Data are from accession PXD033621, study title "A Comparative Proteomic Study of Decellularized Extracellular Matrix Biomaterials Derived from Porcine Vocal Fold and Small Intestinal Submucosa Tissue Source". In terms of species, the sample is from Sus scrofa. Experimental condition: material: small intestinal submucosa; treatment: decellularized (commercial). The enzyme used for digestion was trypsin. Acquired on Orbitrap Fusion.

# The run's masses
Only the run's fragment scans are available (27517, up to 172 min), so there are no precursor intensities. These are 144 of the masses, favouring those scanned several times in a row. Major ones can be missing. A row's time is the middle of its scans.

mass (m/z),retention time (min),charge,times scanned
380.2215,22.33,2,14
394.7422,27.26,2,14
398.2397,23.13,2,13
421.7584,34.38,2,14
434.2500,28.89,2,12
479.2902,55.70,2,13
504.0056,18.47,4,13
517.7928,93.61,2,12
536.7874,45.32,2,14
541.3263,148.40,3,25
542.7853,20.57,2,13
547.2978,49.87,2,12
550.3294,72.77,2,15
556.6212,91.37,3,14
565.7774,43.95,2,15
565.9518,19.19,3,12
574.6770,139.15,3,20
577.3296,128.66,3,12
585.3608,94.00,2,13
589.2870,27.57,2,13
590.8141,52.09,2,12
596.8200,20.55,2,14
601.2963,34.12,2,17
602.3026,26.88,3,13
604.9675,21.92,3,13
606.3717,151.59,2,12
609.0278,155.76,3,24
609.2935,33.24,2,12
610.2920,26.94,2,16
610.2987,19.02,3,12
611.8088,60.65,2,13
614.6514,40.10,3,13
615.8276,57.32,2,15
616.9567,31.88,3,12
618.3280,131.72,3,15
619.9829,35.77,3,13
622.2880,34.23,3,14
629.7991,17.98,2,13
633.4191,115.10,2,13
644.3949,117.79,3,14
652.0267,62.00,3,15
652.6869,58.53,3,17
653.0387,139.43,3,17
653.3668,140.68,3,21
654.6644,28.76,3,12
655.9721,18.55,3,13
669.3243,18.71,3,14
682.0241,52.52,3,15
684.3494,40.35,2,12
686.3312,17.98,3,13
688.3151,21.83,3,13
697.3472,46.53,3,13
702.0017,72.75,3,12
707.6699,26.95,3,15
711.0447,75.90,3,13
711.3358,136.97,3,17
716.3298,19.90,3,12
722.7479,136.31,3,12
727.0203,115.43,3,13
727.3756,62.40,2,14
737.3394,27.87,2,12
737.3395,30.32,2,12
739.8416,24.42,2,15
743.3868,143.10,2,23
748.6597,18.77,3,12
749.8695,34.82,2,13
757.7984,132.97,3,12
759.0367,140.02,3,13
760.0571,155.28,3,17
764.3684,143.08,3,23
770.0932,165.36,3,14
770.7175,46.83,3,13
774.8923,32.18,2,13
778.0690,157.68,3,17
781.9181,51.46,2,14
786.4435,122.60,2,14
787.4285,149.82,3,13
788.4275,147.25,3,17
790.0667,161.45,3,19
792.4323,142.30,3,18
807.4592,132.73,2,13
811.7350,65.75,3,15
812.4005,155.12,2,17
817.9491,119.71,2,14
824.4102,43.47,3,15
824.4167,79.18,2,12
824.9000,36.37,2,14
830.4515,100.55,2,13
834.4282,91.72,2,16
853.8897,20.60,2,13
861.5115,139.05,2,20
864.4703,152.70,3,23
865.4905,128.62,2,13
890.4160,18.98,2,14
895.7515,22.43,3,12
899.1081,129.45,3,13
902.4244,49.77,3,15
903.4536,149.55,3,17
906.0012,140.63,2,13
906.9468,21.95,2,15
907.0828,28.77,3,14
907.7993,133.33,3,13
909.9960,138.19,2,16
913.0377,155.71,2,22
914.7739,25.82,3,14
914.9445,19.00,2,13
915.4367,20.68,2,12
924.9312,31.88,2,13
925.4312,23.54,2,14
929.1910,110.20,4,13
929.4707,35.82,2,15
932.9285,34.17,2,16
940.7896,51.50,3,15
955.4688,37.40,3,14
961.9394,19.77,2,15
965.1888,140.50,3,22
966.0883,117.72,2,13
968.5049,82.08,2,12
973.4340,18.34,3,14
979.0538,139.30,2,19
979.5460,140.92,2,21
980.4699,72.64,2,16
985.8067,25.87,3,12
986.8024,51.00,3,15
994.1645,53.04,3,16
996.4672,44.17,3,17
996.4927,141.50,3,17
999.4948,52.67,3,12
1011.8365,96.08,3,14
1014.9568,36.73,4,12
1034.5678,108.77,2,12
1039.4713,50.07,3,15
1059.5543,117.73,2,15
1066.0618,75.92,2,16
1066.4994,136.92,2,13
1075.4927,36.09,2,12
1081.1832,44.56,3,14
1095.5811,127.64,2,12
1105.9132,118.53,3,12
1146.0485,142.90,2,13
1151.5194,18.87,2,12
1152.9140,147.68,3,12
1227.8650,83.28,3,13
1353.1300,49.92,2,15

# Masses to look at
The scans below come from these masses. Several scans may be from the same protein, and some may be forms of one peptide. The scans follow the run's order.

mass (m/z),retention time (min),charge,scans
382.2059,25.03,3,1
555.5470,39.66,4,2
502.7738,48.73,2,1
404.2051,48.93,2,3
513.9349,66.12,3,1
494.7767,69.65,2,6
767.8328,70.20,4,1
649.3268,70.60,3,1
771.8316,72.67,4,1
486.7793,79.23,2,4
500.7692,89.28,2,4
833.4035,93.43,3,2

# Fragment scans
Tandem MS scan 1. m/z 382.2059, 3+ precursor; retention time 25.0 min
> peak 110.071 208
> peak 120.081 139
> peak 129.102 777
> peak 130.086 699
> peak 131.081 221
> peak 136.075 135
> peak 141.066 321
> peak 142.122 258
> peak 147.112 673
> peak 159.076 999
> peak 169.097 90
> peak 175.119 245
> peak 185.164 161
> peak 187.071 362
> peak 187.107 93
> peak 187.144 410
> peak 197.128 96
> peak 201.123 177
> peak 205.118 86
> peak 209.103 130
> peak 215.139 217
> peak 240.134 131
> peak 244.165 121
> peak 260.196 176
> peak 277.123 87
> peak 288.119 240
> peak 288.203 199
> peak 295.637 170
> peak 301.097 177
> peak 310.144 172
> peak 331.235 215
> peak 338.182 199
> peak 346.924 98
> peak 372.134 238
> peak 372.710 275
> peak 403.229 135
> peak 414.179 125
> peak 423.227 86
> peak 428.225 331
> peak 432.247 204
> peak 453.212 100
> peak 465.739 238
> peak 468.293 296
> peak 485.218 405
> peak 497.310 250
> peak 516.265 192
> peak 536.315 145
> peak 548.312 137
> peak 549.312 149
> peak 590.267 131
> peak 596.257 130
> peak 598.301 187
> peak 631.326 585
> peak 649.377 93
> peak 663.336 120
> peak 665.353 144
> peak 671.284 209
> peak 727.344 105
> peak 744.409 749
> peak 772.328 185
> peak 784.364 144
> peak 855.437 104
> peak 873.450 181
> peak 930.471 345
Annotated peaks: immonium H = 110.071, y1-H2O = 129.102, y1-NH3 = 130.086, internal TG-CO = 131.081, internal TG-H2O = 141.066, y1 = 147.112, internal TG = 159.076, internal GE = 187.071, a2 = 187.144, b2-H2O = 197.128, internal HA = 209.103, b2 = 215.139, a3 = 244.165, y2 = 260.196, internal IM[+31.9898] = 277.123, internal TGE = 288.119, internal M[+31.9898]H = 301.097, y3 = 331.235, internal M[+31.9898]HA = 372.134, y6 2+ = 372.710, internal IM[+31.9898]H = 414.179, y7-H2O 2+ = 428.225, y8 2+ = 465.739, y4 = 468.293, internal IM[+31.9898]HA = 485.218, y9 2+ = 516.265, y5 = 631.326, y6 = 744.409, y7-H2O = 855.437, y7 = 873.450, y8 = 930.471
Match: ITGEIM[+31.9898]HALK [0.90]
Protein: PDZ and LIM domain protein 7 (PDLIM7, A0A4X1SDF2)

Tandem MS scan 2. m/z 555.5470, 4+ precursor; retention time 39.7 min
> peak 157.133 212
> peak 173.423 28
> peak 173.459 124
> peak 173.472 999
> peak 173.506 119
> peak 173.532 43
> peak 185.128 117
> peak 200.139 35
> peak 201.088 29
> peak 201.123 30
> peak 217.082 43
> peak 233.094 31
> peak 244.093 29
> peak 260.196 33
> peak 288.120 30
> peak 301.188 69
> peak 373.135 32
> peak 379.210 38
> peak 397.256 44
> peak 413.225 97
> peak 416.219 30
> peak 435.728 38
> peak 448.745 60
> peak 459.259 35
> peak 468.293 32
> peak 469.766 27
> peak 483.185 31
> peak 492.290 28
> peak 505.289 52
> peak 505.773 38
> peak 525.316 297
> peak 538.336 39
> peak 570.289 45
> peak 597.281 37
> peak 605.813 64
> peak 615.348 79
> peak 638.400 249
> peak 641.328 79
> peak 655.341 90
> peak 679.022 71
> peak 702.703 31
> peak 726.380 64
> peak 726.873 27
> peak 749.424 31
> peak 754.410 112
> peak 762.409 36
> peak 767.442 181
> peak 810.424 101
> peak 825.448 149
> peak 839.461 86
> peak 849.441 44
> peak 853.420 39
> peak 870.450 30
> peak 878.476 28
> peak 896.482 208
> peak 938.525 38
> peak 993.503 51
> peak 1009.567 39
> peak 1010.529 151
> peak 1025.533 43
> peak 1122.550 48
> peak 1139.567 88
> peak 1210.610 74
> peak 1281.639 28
Annotated peaks: a2 = 157.133, b2 = 185.128, internal AK = 200.139, internal EA = 201.088, internal SE = 217.082, internal EN = 244.093, y2 = 260.196, internal ASE = 288.120, internal ENE = 373.135, internal IGAH = 379.210, y3 = 397.256, y8 2+ = 448.745, y4 = 468.293, b10 2+ = 469.766, b11 2+ = 505.289, y9 2+ = 505.773, y5 = 525.316, y10 2+ = 570.289, y11 2+ = 605.813, y6 = 638.400, y12 2+ = 641.328, y20 3+ = 679.022, y21 3+ = 702.703, y14 2+ = 726.380, b15 2+ = 726.873, y7-H2O = 749.424, y7 = 767.442, y16 2+ = 810.424, b9 = 839.461, y8-H2O = 878.476, y8 = 896.482, b10 = 938.525, y9-NH3 = 993.503, b11 = 1009.567, y9 = 1010.529, y10-NH3 = 1122.550, y10 = 1139.567, y11 = 1210.610, y12 = 1281.639
Match: LASEAKPAAVAAENEEIGAHIK [0.99]
Protein: Talin 1 (TLN1, A0A8D0MJU2)

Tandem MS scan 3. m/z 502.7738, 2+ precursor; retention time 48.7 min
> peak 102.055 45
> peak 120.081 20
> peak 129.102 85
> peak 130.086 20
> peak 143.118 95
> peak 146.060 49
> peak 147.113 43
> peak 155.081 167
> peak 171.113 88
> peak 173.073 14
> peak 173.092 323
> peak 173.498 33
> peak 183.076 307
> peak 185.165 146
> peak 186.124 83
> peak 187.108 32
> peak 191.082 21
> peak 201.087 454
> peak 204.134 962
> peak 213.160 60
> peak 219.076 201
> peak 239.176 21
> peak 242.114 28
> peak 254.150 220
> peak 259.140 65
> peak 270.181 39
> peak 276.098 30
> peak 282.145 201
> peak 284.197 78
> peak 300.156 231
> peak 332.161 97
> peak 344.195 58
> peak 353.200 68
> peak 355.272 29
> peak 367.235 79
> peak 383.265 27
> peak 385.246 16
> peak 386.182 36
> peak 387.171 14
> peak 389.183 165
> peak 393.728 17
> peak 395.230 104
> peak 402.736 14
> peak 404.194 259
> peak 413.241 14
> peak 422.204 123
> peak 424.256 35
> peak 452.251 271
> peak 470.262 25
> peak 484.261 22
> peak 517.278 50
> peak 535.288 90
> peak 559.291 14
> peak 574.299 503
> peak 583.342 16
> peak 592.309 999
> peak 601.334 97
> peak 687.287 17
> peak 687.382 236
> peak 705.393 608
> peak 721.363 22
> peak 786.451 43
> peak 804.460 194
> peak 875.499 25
Annotated peaks: a1 = 102.055, y1-H2O = 129.102, y1-NH3 = 130.086, internal AV-CO = 143.118, y1 = 147.113, internal AV = 171.113, a2 = 173.092, b2-H2O = 183.076, internal VL-CO = 185.165, y2-H2O = 186.124, y2-NH3 = 187.108, b2 = 201.087, y2 = 204.134, internal VL = 213.160, internal VLG = 270.181, internal W[+31.9898]G = 276.098, b3-H2O = 282.145, internal AVL = 284.197, b3 = 300.156, internal LW[+31.9898] = 332.161, y6 2+ = 353.200, internal VLGL = 383.265, a4 = 385.246, internal GLW[+31.9898] = 389.183, b4-H2O = 395.230, y7 2+ = 402.736, y3-H2O = 404.194, b4 = 413.241, y3 = 422.204, b5-H2O = 452.251, b5 = 470.262, y4-H2O = 517.278, y4 = 535.288, b6 = 583.342, y5 = 592.309, y6 = 705.393, y7 = 804.460, y8 = 875.499
Match: EAVLGLW[+31.9898]GK [0.90]
Protein: Hemoglobin subunit beta (HBB, P02067) (or a close relative)

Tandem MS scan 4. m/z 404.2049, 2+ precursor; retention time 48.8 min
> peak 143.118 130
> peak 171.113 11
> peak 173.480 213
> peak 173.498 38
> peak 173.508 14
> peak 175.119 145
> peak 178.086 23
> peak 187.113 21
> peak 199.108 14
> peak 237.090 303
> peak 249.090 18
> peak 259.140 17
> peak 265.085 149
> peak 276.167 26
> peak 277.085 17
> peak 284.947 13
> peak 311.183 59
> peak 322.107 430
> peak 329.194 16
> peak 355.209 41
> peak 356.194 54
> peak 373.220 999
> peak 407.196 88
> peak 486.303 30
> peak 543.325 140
Annotated peaks: internal LG-CO = 143.118, internal LG = 171.113, y1 = 175.119, internal PT = 199.108, a2 = 237.090, y2-NH3 = 259.140, b2 = 265.085, y2 = 276.167, b3 = 322.107, y3-H2O = 355.209, y3-NH3 = 356.194, y3 = 373.220, y4 = 486.303, y5 = 543.325
Match: C[+47.9847]LGIPTR [0.85]
Protein: Protein-glutamine gamma-glutamyltransferase 2 (TGM2, A0A8D0VPR5)

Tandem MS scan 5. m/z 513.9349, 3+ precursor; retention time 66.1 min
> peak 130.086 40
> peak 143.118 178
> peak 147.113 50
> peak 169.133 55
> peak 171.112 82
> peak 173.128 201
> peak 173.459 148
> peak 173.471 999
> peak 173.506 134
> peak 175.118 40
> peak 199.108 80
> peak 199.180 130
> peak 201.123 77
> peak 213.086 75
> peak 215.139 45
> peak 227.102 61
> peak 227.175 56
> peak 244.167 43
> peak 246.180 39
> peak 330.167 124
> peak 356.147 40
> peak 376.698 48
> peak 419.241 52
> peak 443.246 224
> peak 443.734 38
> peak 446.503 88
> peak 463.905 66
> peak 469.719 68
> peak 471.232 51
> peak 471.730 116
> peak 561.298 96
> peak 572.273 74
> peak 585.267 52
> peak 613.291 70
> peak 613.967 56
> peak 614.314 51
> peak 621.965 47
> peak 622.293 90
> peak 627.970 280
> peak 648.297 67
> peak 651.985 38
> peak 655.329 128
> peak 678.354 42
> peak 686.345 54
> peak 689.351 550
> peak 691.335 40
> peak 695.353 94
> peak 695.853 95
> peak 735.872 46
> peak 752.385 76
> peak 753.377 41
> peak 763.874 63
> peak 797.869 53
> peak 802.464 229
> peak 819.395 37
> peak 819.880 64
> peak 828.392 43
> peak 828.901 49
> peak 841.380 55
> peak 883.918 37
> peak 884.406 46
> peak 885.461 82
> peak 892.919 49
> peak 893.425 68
Annotated peaks: y1-NH3 = 130.086, y1 = 147.113, a2 = 173.128, b2 = 201.123, y2 = 246.180, b3 = 330.167, b4 = 443.246, y5 = 561.298, y6-H2O = 614.314, b6 = 655.329, y7 = 689.351, b7 = 752.385, y9 = 885.461
Match: TVEIPDPVGAGEEVK [0.99]
Protein: Protein-glutamine gamma-glutamyltransferase 2 (TGM2, A0A8D0VPR5)

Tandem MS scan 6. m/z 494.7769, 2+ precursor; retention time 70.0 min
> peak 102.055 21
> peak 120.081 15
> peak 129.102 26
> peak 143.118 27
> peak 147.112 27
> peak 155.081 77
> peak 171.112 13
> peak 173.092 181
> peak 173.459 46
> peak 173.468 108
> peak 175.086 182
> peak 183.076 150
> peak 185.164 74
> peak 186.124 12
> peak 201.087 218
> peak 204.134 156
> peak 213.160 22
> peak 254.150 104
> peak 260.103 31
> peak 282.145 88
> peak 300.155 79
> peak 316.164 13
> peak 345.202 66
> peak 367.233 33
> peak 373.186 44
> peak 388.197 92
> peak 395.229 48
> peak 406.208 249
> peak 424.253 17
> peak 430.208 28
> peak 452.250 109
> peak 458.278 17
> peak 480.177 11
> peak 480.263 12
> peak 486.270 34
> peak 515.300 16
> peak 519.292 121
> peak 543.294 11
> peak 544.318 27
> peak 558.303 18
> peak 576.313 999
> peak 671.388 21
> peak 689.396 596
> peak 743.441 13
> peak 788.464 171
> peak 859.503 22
Against scan 3, this peptide measures about 15.99 Da lighter. Recurring here: scan 3's b2, b3, y1 and y2. Moved by the same mass, divided by the ion's charge: that scan's y3 to 406.208, y4 to 519.292, y5 to 576.313, y6 to 689.396, y6 2+ to 345.202.
Annotated peaks: a1 = 102.055, y1-H2O = 129.102, internal AV-CO = 143.118, y1 = 147.112, internal AV = 171.112, a2 = 173.092, b2-H2O = 183.076, internal VL-CO = 185.164, y2-H2O = 186.124, b2 = 201.087, y2 = 204.134, internal VL = 213.160, internal W[+15.9949]G = 260.103, b3-H2O = 282.145, b3 = 300.155, internal LW[+15.9949] = 316.164, y6 2+ = 345.202, internal GLW[+15.9949] = 373.186, y3-H2O = 388.197, b4-H2O = 395.229, y3 = 406.208, internal GLW[+15.9949]G = 430.208, b5-H2O = 452.250, internal LGLW[+15.9949] = 486.270, y4 = 519.292, y5 = 576.313, y6 = 689.396, y7 = 788.464, y8 = 859.503
Match: EAVLGLW[+15.9949]GK [0.90]
Protein: Hemoglobin subunit beta (HBB, P02067) (or a close relative)

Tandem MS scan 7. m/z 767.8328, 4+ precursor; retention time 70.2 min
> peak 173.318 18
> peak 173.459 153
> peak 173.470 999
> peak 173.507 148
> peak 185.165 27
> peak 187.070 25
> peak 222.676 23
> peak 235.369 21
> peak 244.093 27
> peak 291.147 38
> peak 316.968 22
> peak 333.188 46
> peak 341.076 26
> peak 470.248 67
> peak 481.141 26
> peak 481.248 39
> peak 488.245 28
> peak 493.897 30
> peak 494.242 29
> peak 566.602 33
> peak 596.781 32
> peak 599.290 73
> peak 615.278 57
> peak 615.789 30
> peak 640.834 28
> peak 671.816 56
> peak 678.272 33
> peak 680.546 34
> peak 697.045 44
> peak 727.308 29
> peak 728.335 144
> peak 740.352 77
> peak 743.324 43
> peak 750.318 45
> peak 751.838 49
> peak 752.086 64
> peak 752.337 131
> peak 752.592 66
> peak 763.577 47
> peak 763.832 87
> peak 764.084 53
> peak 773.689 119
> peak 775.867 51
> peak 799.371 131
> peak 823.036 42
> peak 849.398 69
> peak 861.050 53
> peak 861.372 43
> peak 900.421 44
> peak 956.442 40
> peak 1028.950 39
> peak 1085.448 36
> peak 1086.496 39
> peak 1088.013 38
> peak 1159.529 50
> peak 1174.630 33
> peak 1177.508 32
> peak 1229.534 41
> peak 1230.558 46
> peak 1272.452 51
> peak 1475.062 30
Annotated peaks: internal GEG = 244.093, y5-H2O 2+ = 291.147, y3 = 333.188, y4 = 470.248, y13 3+ = 493.897, y15 3+ = 566.602, y5 = 599.290, y11 2+ = 615.278, y12 2+ = 671.816, y6 = 728.335, y13 2+ = 740.352, prec-CH4SO 4+ = 751.838, prec-CH4SO 4+ iso1 = 752.086, prec-CH4SO 4+ iso2 = 752.337, prec-CH4SO 4+ iso3 = 752.592, prec-NH3 4+ = 763.577, prec-NH3 4+ iso1 = 763.832, prec-NH3 4+ iso2 = 764.084, y14 2+ = 775.867, y7 = 799.371, y15 2+ = 849.398, y8 = 900.421, y17 2+ = 956.442, y21 2+ = 1159.529, y11 = 1229.534, b12 = 1272.452
Match: VGEGM[+15.9949]NM[+15.9949]GSDFDVFAHITNNTAEEHTGR [0.99]
Protein: Protein-glutamine gamma-glutamyltransferase 2 (TGM2, A0A8D0VPR5)

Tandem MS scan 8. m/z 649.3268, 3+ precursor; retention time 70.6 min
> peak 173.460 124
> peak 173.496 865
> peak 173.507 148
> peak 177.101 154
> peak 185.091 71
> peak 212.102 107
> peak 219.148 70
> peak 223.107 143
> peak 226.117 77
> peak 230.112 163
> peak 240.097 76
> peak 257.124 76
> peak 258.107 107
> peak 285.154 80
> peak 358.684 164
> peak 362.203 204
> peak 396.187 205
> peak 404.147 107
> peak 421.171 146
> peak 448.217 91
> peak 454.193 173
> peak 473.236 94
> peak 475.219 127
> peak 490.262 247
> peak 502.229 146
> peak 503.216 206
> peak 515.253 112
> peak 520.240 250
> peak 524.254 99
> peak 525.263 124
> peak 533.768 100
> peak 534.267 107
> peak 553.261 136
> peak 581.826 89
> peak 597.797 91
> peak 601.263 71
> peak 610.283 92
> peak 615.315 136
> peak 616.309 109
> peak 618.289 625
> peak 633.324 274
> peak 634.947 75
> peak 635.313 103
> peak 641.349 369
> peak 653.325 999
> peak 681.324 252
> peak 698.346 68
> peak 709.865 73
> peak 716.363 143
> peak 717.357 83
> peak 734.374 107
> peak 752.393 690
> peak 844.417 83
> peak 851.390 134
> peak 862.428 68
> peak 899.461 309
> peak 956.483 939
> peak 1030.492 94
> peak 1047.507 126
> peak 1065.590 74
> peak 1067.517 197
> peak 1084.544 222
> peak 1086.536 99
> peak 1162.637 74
Annotated peaks: a2 = 230.112, b2-H2O = 240.097, internal QQ = 257.124, b2 = 258.107, y4 = 362.203, b3-NH3 = 404.147, b3 = 421.171, internal VYQG = 448.217, y5-NH3 = 473.236, y5 = 490.262, b4-H2O = 502.229, b4-NH3 = 503.216, b4 = 520.240, y10-H2O 2+ = 533.768, y10-NH3 2+ = 534.267, y11-H2O 2+ = 597.797, b5-H2O = 615.315, b5 = 633.324, y6-H2O = 635.313, y6 = 653.325, b6-H2O = 716.363, b6 = 734.374, y7 = 752.393, b7-H2O = 844.417, b7 = 862.428, y8 = 899.461, y9 = 956.483, b9-NH3 = 1030.492, b9 = 1047.507, y10-NH3 = 1067.517, y10 = 1084.544
Match: QEYVLTQQGFVYQGSAK [0.99]
Protein: Protein-glutamine gamma-glutamyltransferase 2 (TGM2, A0A8D0VPR5)

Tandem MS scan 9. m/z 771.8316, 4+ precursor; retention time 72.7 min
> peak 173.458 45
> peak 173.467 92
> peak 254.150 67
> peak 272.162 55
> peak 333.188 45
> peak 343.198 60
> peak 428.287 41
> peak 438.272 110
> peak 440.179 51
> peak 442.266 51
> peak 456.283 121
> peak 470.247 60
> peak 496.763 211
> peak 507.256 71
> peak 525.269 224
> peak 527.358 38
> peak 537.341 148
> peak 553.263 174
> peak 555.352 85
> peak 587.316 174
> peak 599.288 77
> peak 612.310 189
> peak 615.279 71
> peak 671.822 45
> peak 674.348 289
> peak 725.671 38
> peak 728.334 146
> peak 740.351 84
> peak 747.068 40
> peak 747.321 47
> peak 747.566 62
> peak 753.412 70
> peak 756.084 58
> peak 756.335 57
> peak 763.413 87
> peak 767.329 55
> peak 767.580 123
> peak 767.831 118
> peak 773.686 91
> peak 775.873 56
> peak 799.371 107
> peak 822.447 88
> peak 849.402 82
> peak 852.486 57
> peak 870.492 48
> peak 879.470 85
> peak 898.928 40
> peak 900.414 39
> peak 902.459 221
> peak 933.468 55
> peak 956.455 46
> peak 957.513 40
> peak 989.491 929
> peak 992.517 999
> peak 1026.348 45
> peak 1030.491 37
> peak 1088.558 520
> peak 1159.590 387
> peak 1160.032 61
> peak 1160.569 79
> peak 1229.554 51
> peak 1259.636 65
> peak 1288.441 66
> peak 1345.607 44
Compared with scan 7, the neutral mass is about 16.00 Da heavier. Recurring here: that scan's y8, y11, y11 2+, y12 2+, y13 2+, y14 2+, y15 2+ and y17 2+. Moved by the same mass: that scan's b12 to 1288.441.
Annotated peaks: y3 = 333.188, y4 = 470.247, y5 = 599.288, y11 2+ = 615.279, y12 2+ = 671.822, y6 = 728.334, y13 2+ = 740.351, y27 4+ = 747.068, y27 4+ iso1 = 747.321, y27 4+ iso2 = 747.566, prec-H2O 4+ = 767.329, prec-NH3 4+ = 767.580, prec-NH3 4+ iso1 = 767.831, y14 2+ = 775.873, y7 = 799.371, y15 2+ = 849.402, y16 2+ = 898.928, y8 = 900.414, y17 2+ = 956.455, b10 = 1026.348, y11 = 1229.554, b12 = 1288.441
Match: VGEGM[+15.9949]NM[+31.9898]GSDFDVFAHITNNTAEEHTGR [0.75]
Protein: Protein-glutamine gamma-glutamyltransferase 2 (TGM2, A0A8D0VPR5), if the peptide is right

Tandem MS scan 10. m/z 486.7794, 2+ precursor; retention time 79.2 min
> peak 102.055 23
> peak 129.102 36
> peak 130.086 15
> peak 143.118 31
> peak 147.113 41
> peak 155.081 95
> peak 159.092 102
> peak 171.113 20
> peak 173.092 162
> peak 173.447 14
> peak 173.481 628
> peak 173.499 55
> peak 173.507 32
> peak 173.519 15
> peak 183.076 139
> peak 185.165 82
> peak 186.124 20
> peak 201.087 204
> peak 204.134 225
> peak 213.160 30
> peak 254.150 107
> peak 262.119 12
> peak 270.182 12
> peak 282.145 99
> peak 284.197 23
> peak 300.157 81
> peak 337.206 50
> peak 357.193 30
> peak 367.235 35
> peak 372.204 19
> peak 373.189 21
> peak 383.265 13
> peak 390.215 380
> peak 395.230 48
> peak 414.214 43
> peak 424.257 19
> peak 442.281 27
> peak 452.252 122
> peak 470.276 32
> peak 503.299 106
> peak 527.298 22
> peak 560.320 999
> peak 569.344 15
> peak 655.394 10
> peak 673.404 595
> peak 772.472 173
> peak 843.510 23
Compared with scan 6, this peptide measures about 16.00 Da lighter. The peaks in common include that scan's b2, b3, y1 and y2. Shifted by that mass, divided by the ion's charge: that scan's y3 to 390.215, y4 to 503.299, y5 to 560.320, y6 to 673.404, y6 2+ to 337.206.
Annotated peaks: a1 = 102.055, y1-H2O = 129.102, y1-NH3 = 130.086, internal AV-CO = 143.118, y1 = 147.113, immonium W = 159.092, internal AV = 171.113, a2 = 173.092, b2-H2O = 183.076, internal VL-CO = 185.165, y2-H2O = 186.124, b2 = 201.087, y2 = 204.134, internal VL = 213.160, internal VLG = 270.182, b3-H2O = 282.145, internal AVL = 284.197, b3 = 300.157, y6 2+ = 337.206, internal GLW = 357.193, y3-H2O = 372.204, y3-NH3 = 373.189, internal VLGL = 383.265, y3 = 390.215, b4-H2O = 395.230, internal GLWG = 414.214, b5-H2O = 452.252, internal LGLW = 470.276, y4 = 503.299, y5 = 560.320, y6 = 673.404, y7 = 772.472, y8 = 843.510
Match: EAVLGLWGK [0.99]
Protein: Hemoglobin subunit beta (HBB, P02067) (or a close relative)

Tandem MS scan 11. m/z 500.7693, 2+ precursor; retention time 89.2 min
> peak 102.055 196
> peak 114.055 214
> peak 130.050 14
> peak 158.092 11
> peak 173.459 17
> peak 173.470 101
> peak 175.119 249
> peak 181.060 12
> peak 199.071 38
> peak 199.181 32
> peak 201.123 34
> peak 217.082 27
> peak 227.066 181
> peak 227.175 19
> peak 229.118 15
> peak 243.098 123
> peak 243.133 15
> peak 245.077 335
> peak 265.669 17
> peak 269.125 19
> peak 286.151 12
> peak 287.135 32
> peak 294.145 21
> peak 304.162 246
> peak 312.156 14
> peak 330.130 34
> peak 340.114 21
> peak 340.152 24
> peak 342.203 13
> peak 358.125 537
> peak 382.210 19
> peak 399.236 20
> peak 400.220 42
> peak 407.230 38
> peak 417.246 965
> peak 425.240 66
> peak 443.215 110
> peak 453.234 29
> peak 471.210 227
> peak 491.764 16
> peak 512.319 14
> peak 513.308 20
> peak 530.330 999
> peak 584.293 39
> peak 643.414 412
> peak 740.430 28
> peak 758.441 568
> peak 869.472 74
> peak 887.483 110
Annotated peaks: immonium E = 102.055, b1 = 114.055, y1-NH3 = 158.092, y1 = 175.119, internal LI-CO = 199.181, internal DL-CO = 201.123, internal ED-CO = 217.082, internal ED-H2O = 227.066, internal LI = 227.175, internal DL = 229.118, b2 = 243.098, internal LE = 243.133, internal ED = 245.077, y4 2+ = 265.669, y2-H2O = 286.151, y2-NH3 = 287.135, y2 = 304.162, a3 = 330.130, b3-H2O = 340.114, internal DLI = 342.203, b3 = 358.125, y3-H2O = 399.236, y3-NH3 = 400.220, y3 = 417.246, a4 = 443.215, b4 = 471.210, prec-H2O 2+ = 491.764, y4-H2O = 512.319, y4-NH3 = 513.308, y4 = 530.330, b5 = 584.293, y5 = 643.414, y6-H2O = 740.430, y6 = 758.441, y7-H2O = 869.472, y7 = 887.483
Match: [+42.0106]-AEDLILER [0.99]
Protein: a variant or close relative of Protein-glutamine gamma-glutamyltransferase 2 (TGM2, A0A8D0VPR5)

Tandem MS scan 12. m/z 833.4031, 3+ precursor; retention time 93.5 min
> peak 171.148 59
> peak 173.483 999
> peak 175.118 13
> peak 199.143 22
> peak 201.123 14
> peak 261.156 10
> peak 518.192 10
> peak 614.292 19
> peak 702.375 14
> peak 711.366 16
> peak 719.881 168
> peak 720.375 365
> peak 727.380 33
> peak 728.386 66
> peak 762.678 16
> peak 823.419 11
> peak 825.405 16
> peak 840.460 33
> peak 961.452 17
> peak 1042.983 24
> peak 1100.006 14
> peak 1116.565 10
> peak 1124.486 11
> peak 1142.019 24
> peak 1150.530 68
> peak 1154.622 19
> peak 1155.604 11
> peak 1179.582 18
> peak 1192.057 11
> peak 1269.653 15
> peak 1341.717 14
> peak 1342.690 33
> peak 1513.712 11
Annotated peaks: a2 = 171.148, y1 = 175.118, b2 = 199.143, y4 = 614.292, y5 = 727.380, y13 2+ = 825.405, y6 = 840.460, y16 2+ = 961.452, y17 2+ = 1042.983, y18 2+ = 1100.006, y19-NH3 2+ = 1142.019, y19 2+ = 1150.530, y9 = 1154.622, y10 = 1269.653
Match: VVTNYNSAHDQN[+0.9840]SNLLIEYFR [0.45] or VVTNYNSAHDQNSN[+0.9840]LLIEYFR [0.45]
Same sequence; the site is what is uncertain.
Protein: Protein-glutamine gamma-glutamyltransferase 2 (TGM2, A0A8D0VPR5)

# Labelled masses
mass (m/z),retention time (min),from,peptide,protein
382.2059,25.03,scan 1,ITGEIM[+31.9898]HALK,PDLIM7
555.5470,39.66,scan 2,LASEAKPAAVAAENEEIGAHIK,TLN1
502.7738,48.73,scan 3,EAVLGLW[+31.9898]GK,HBB (or a close relative)
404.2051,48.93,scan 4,C[+47.9847]LGIPTR,TGM2
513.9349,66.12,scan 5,TVEIPDPVGAGEEVK,TGM2
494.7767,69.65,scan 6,EAVLGLW[+15.9949]GK,HBB (or a close relative)
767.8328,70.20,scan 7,VGEGM[+15.9949]NM[+15.9949]GSDFDVFAHITNNTAEEHTGR,TGM2
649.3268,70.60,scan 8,QEYVLTQQGFVYQGSAK,TGM2
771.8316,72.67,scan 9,VGEGM[+15.9949]NM[+31.9898]GSDFDVFAHITNNTAEEHTGR (uncertain),"TGM2, if the peptide is right"
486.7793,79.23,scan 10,EAVLGLWGK,HBB (or a close relative)
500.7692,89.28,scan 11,[+42.0106]-AEDLILER,a variant or close relative of TGM2
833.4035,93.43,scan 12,VVTNYNSAHDQN[+0.9840]SNLLIEYFR (site uncertain),TGM2

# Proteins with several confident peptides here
- Scans 4, 5, 7, 8, 11 and 12: 6 peptides of Protein-glutamine gamma-glutamyltransferase 2 (TGM2, A0A8D0VPR5) or of its close relatives. Scan 9 may belong here too.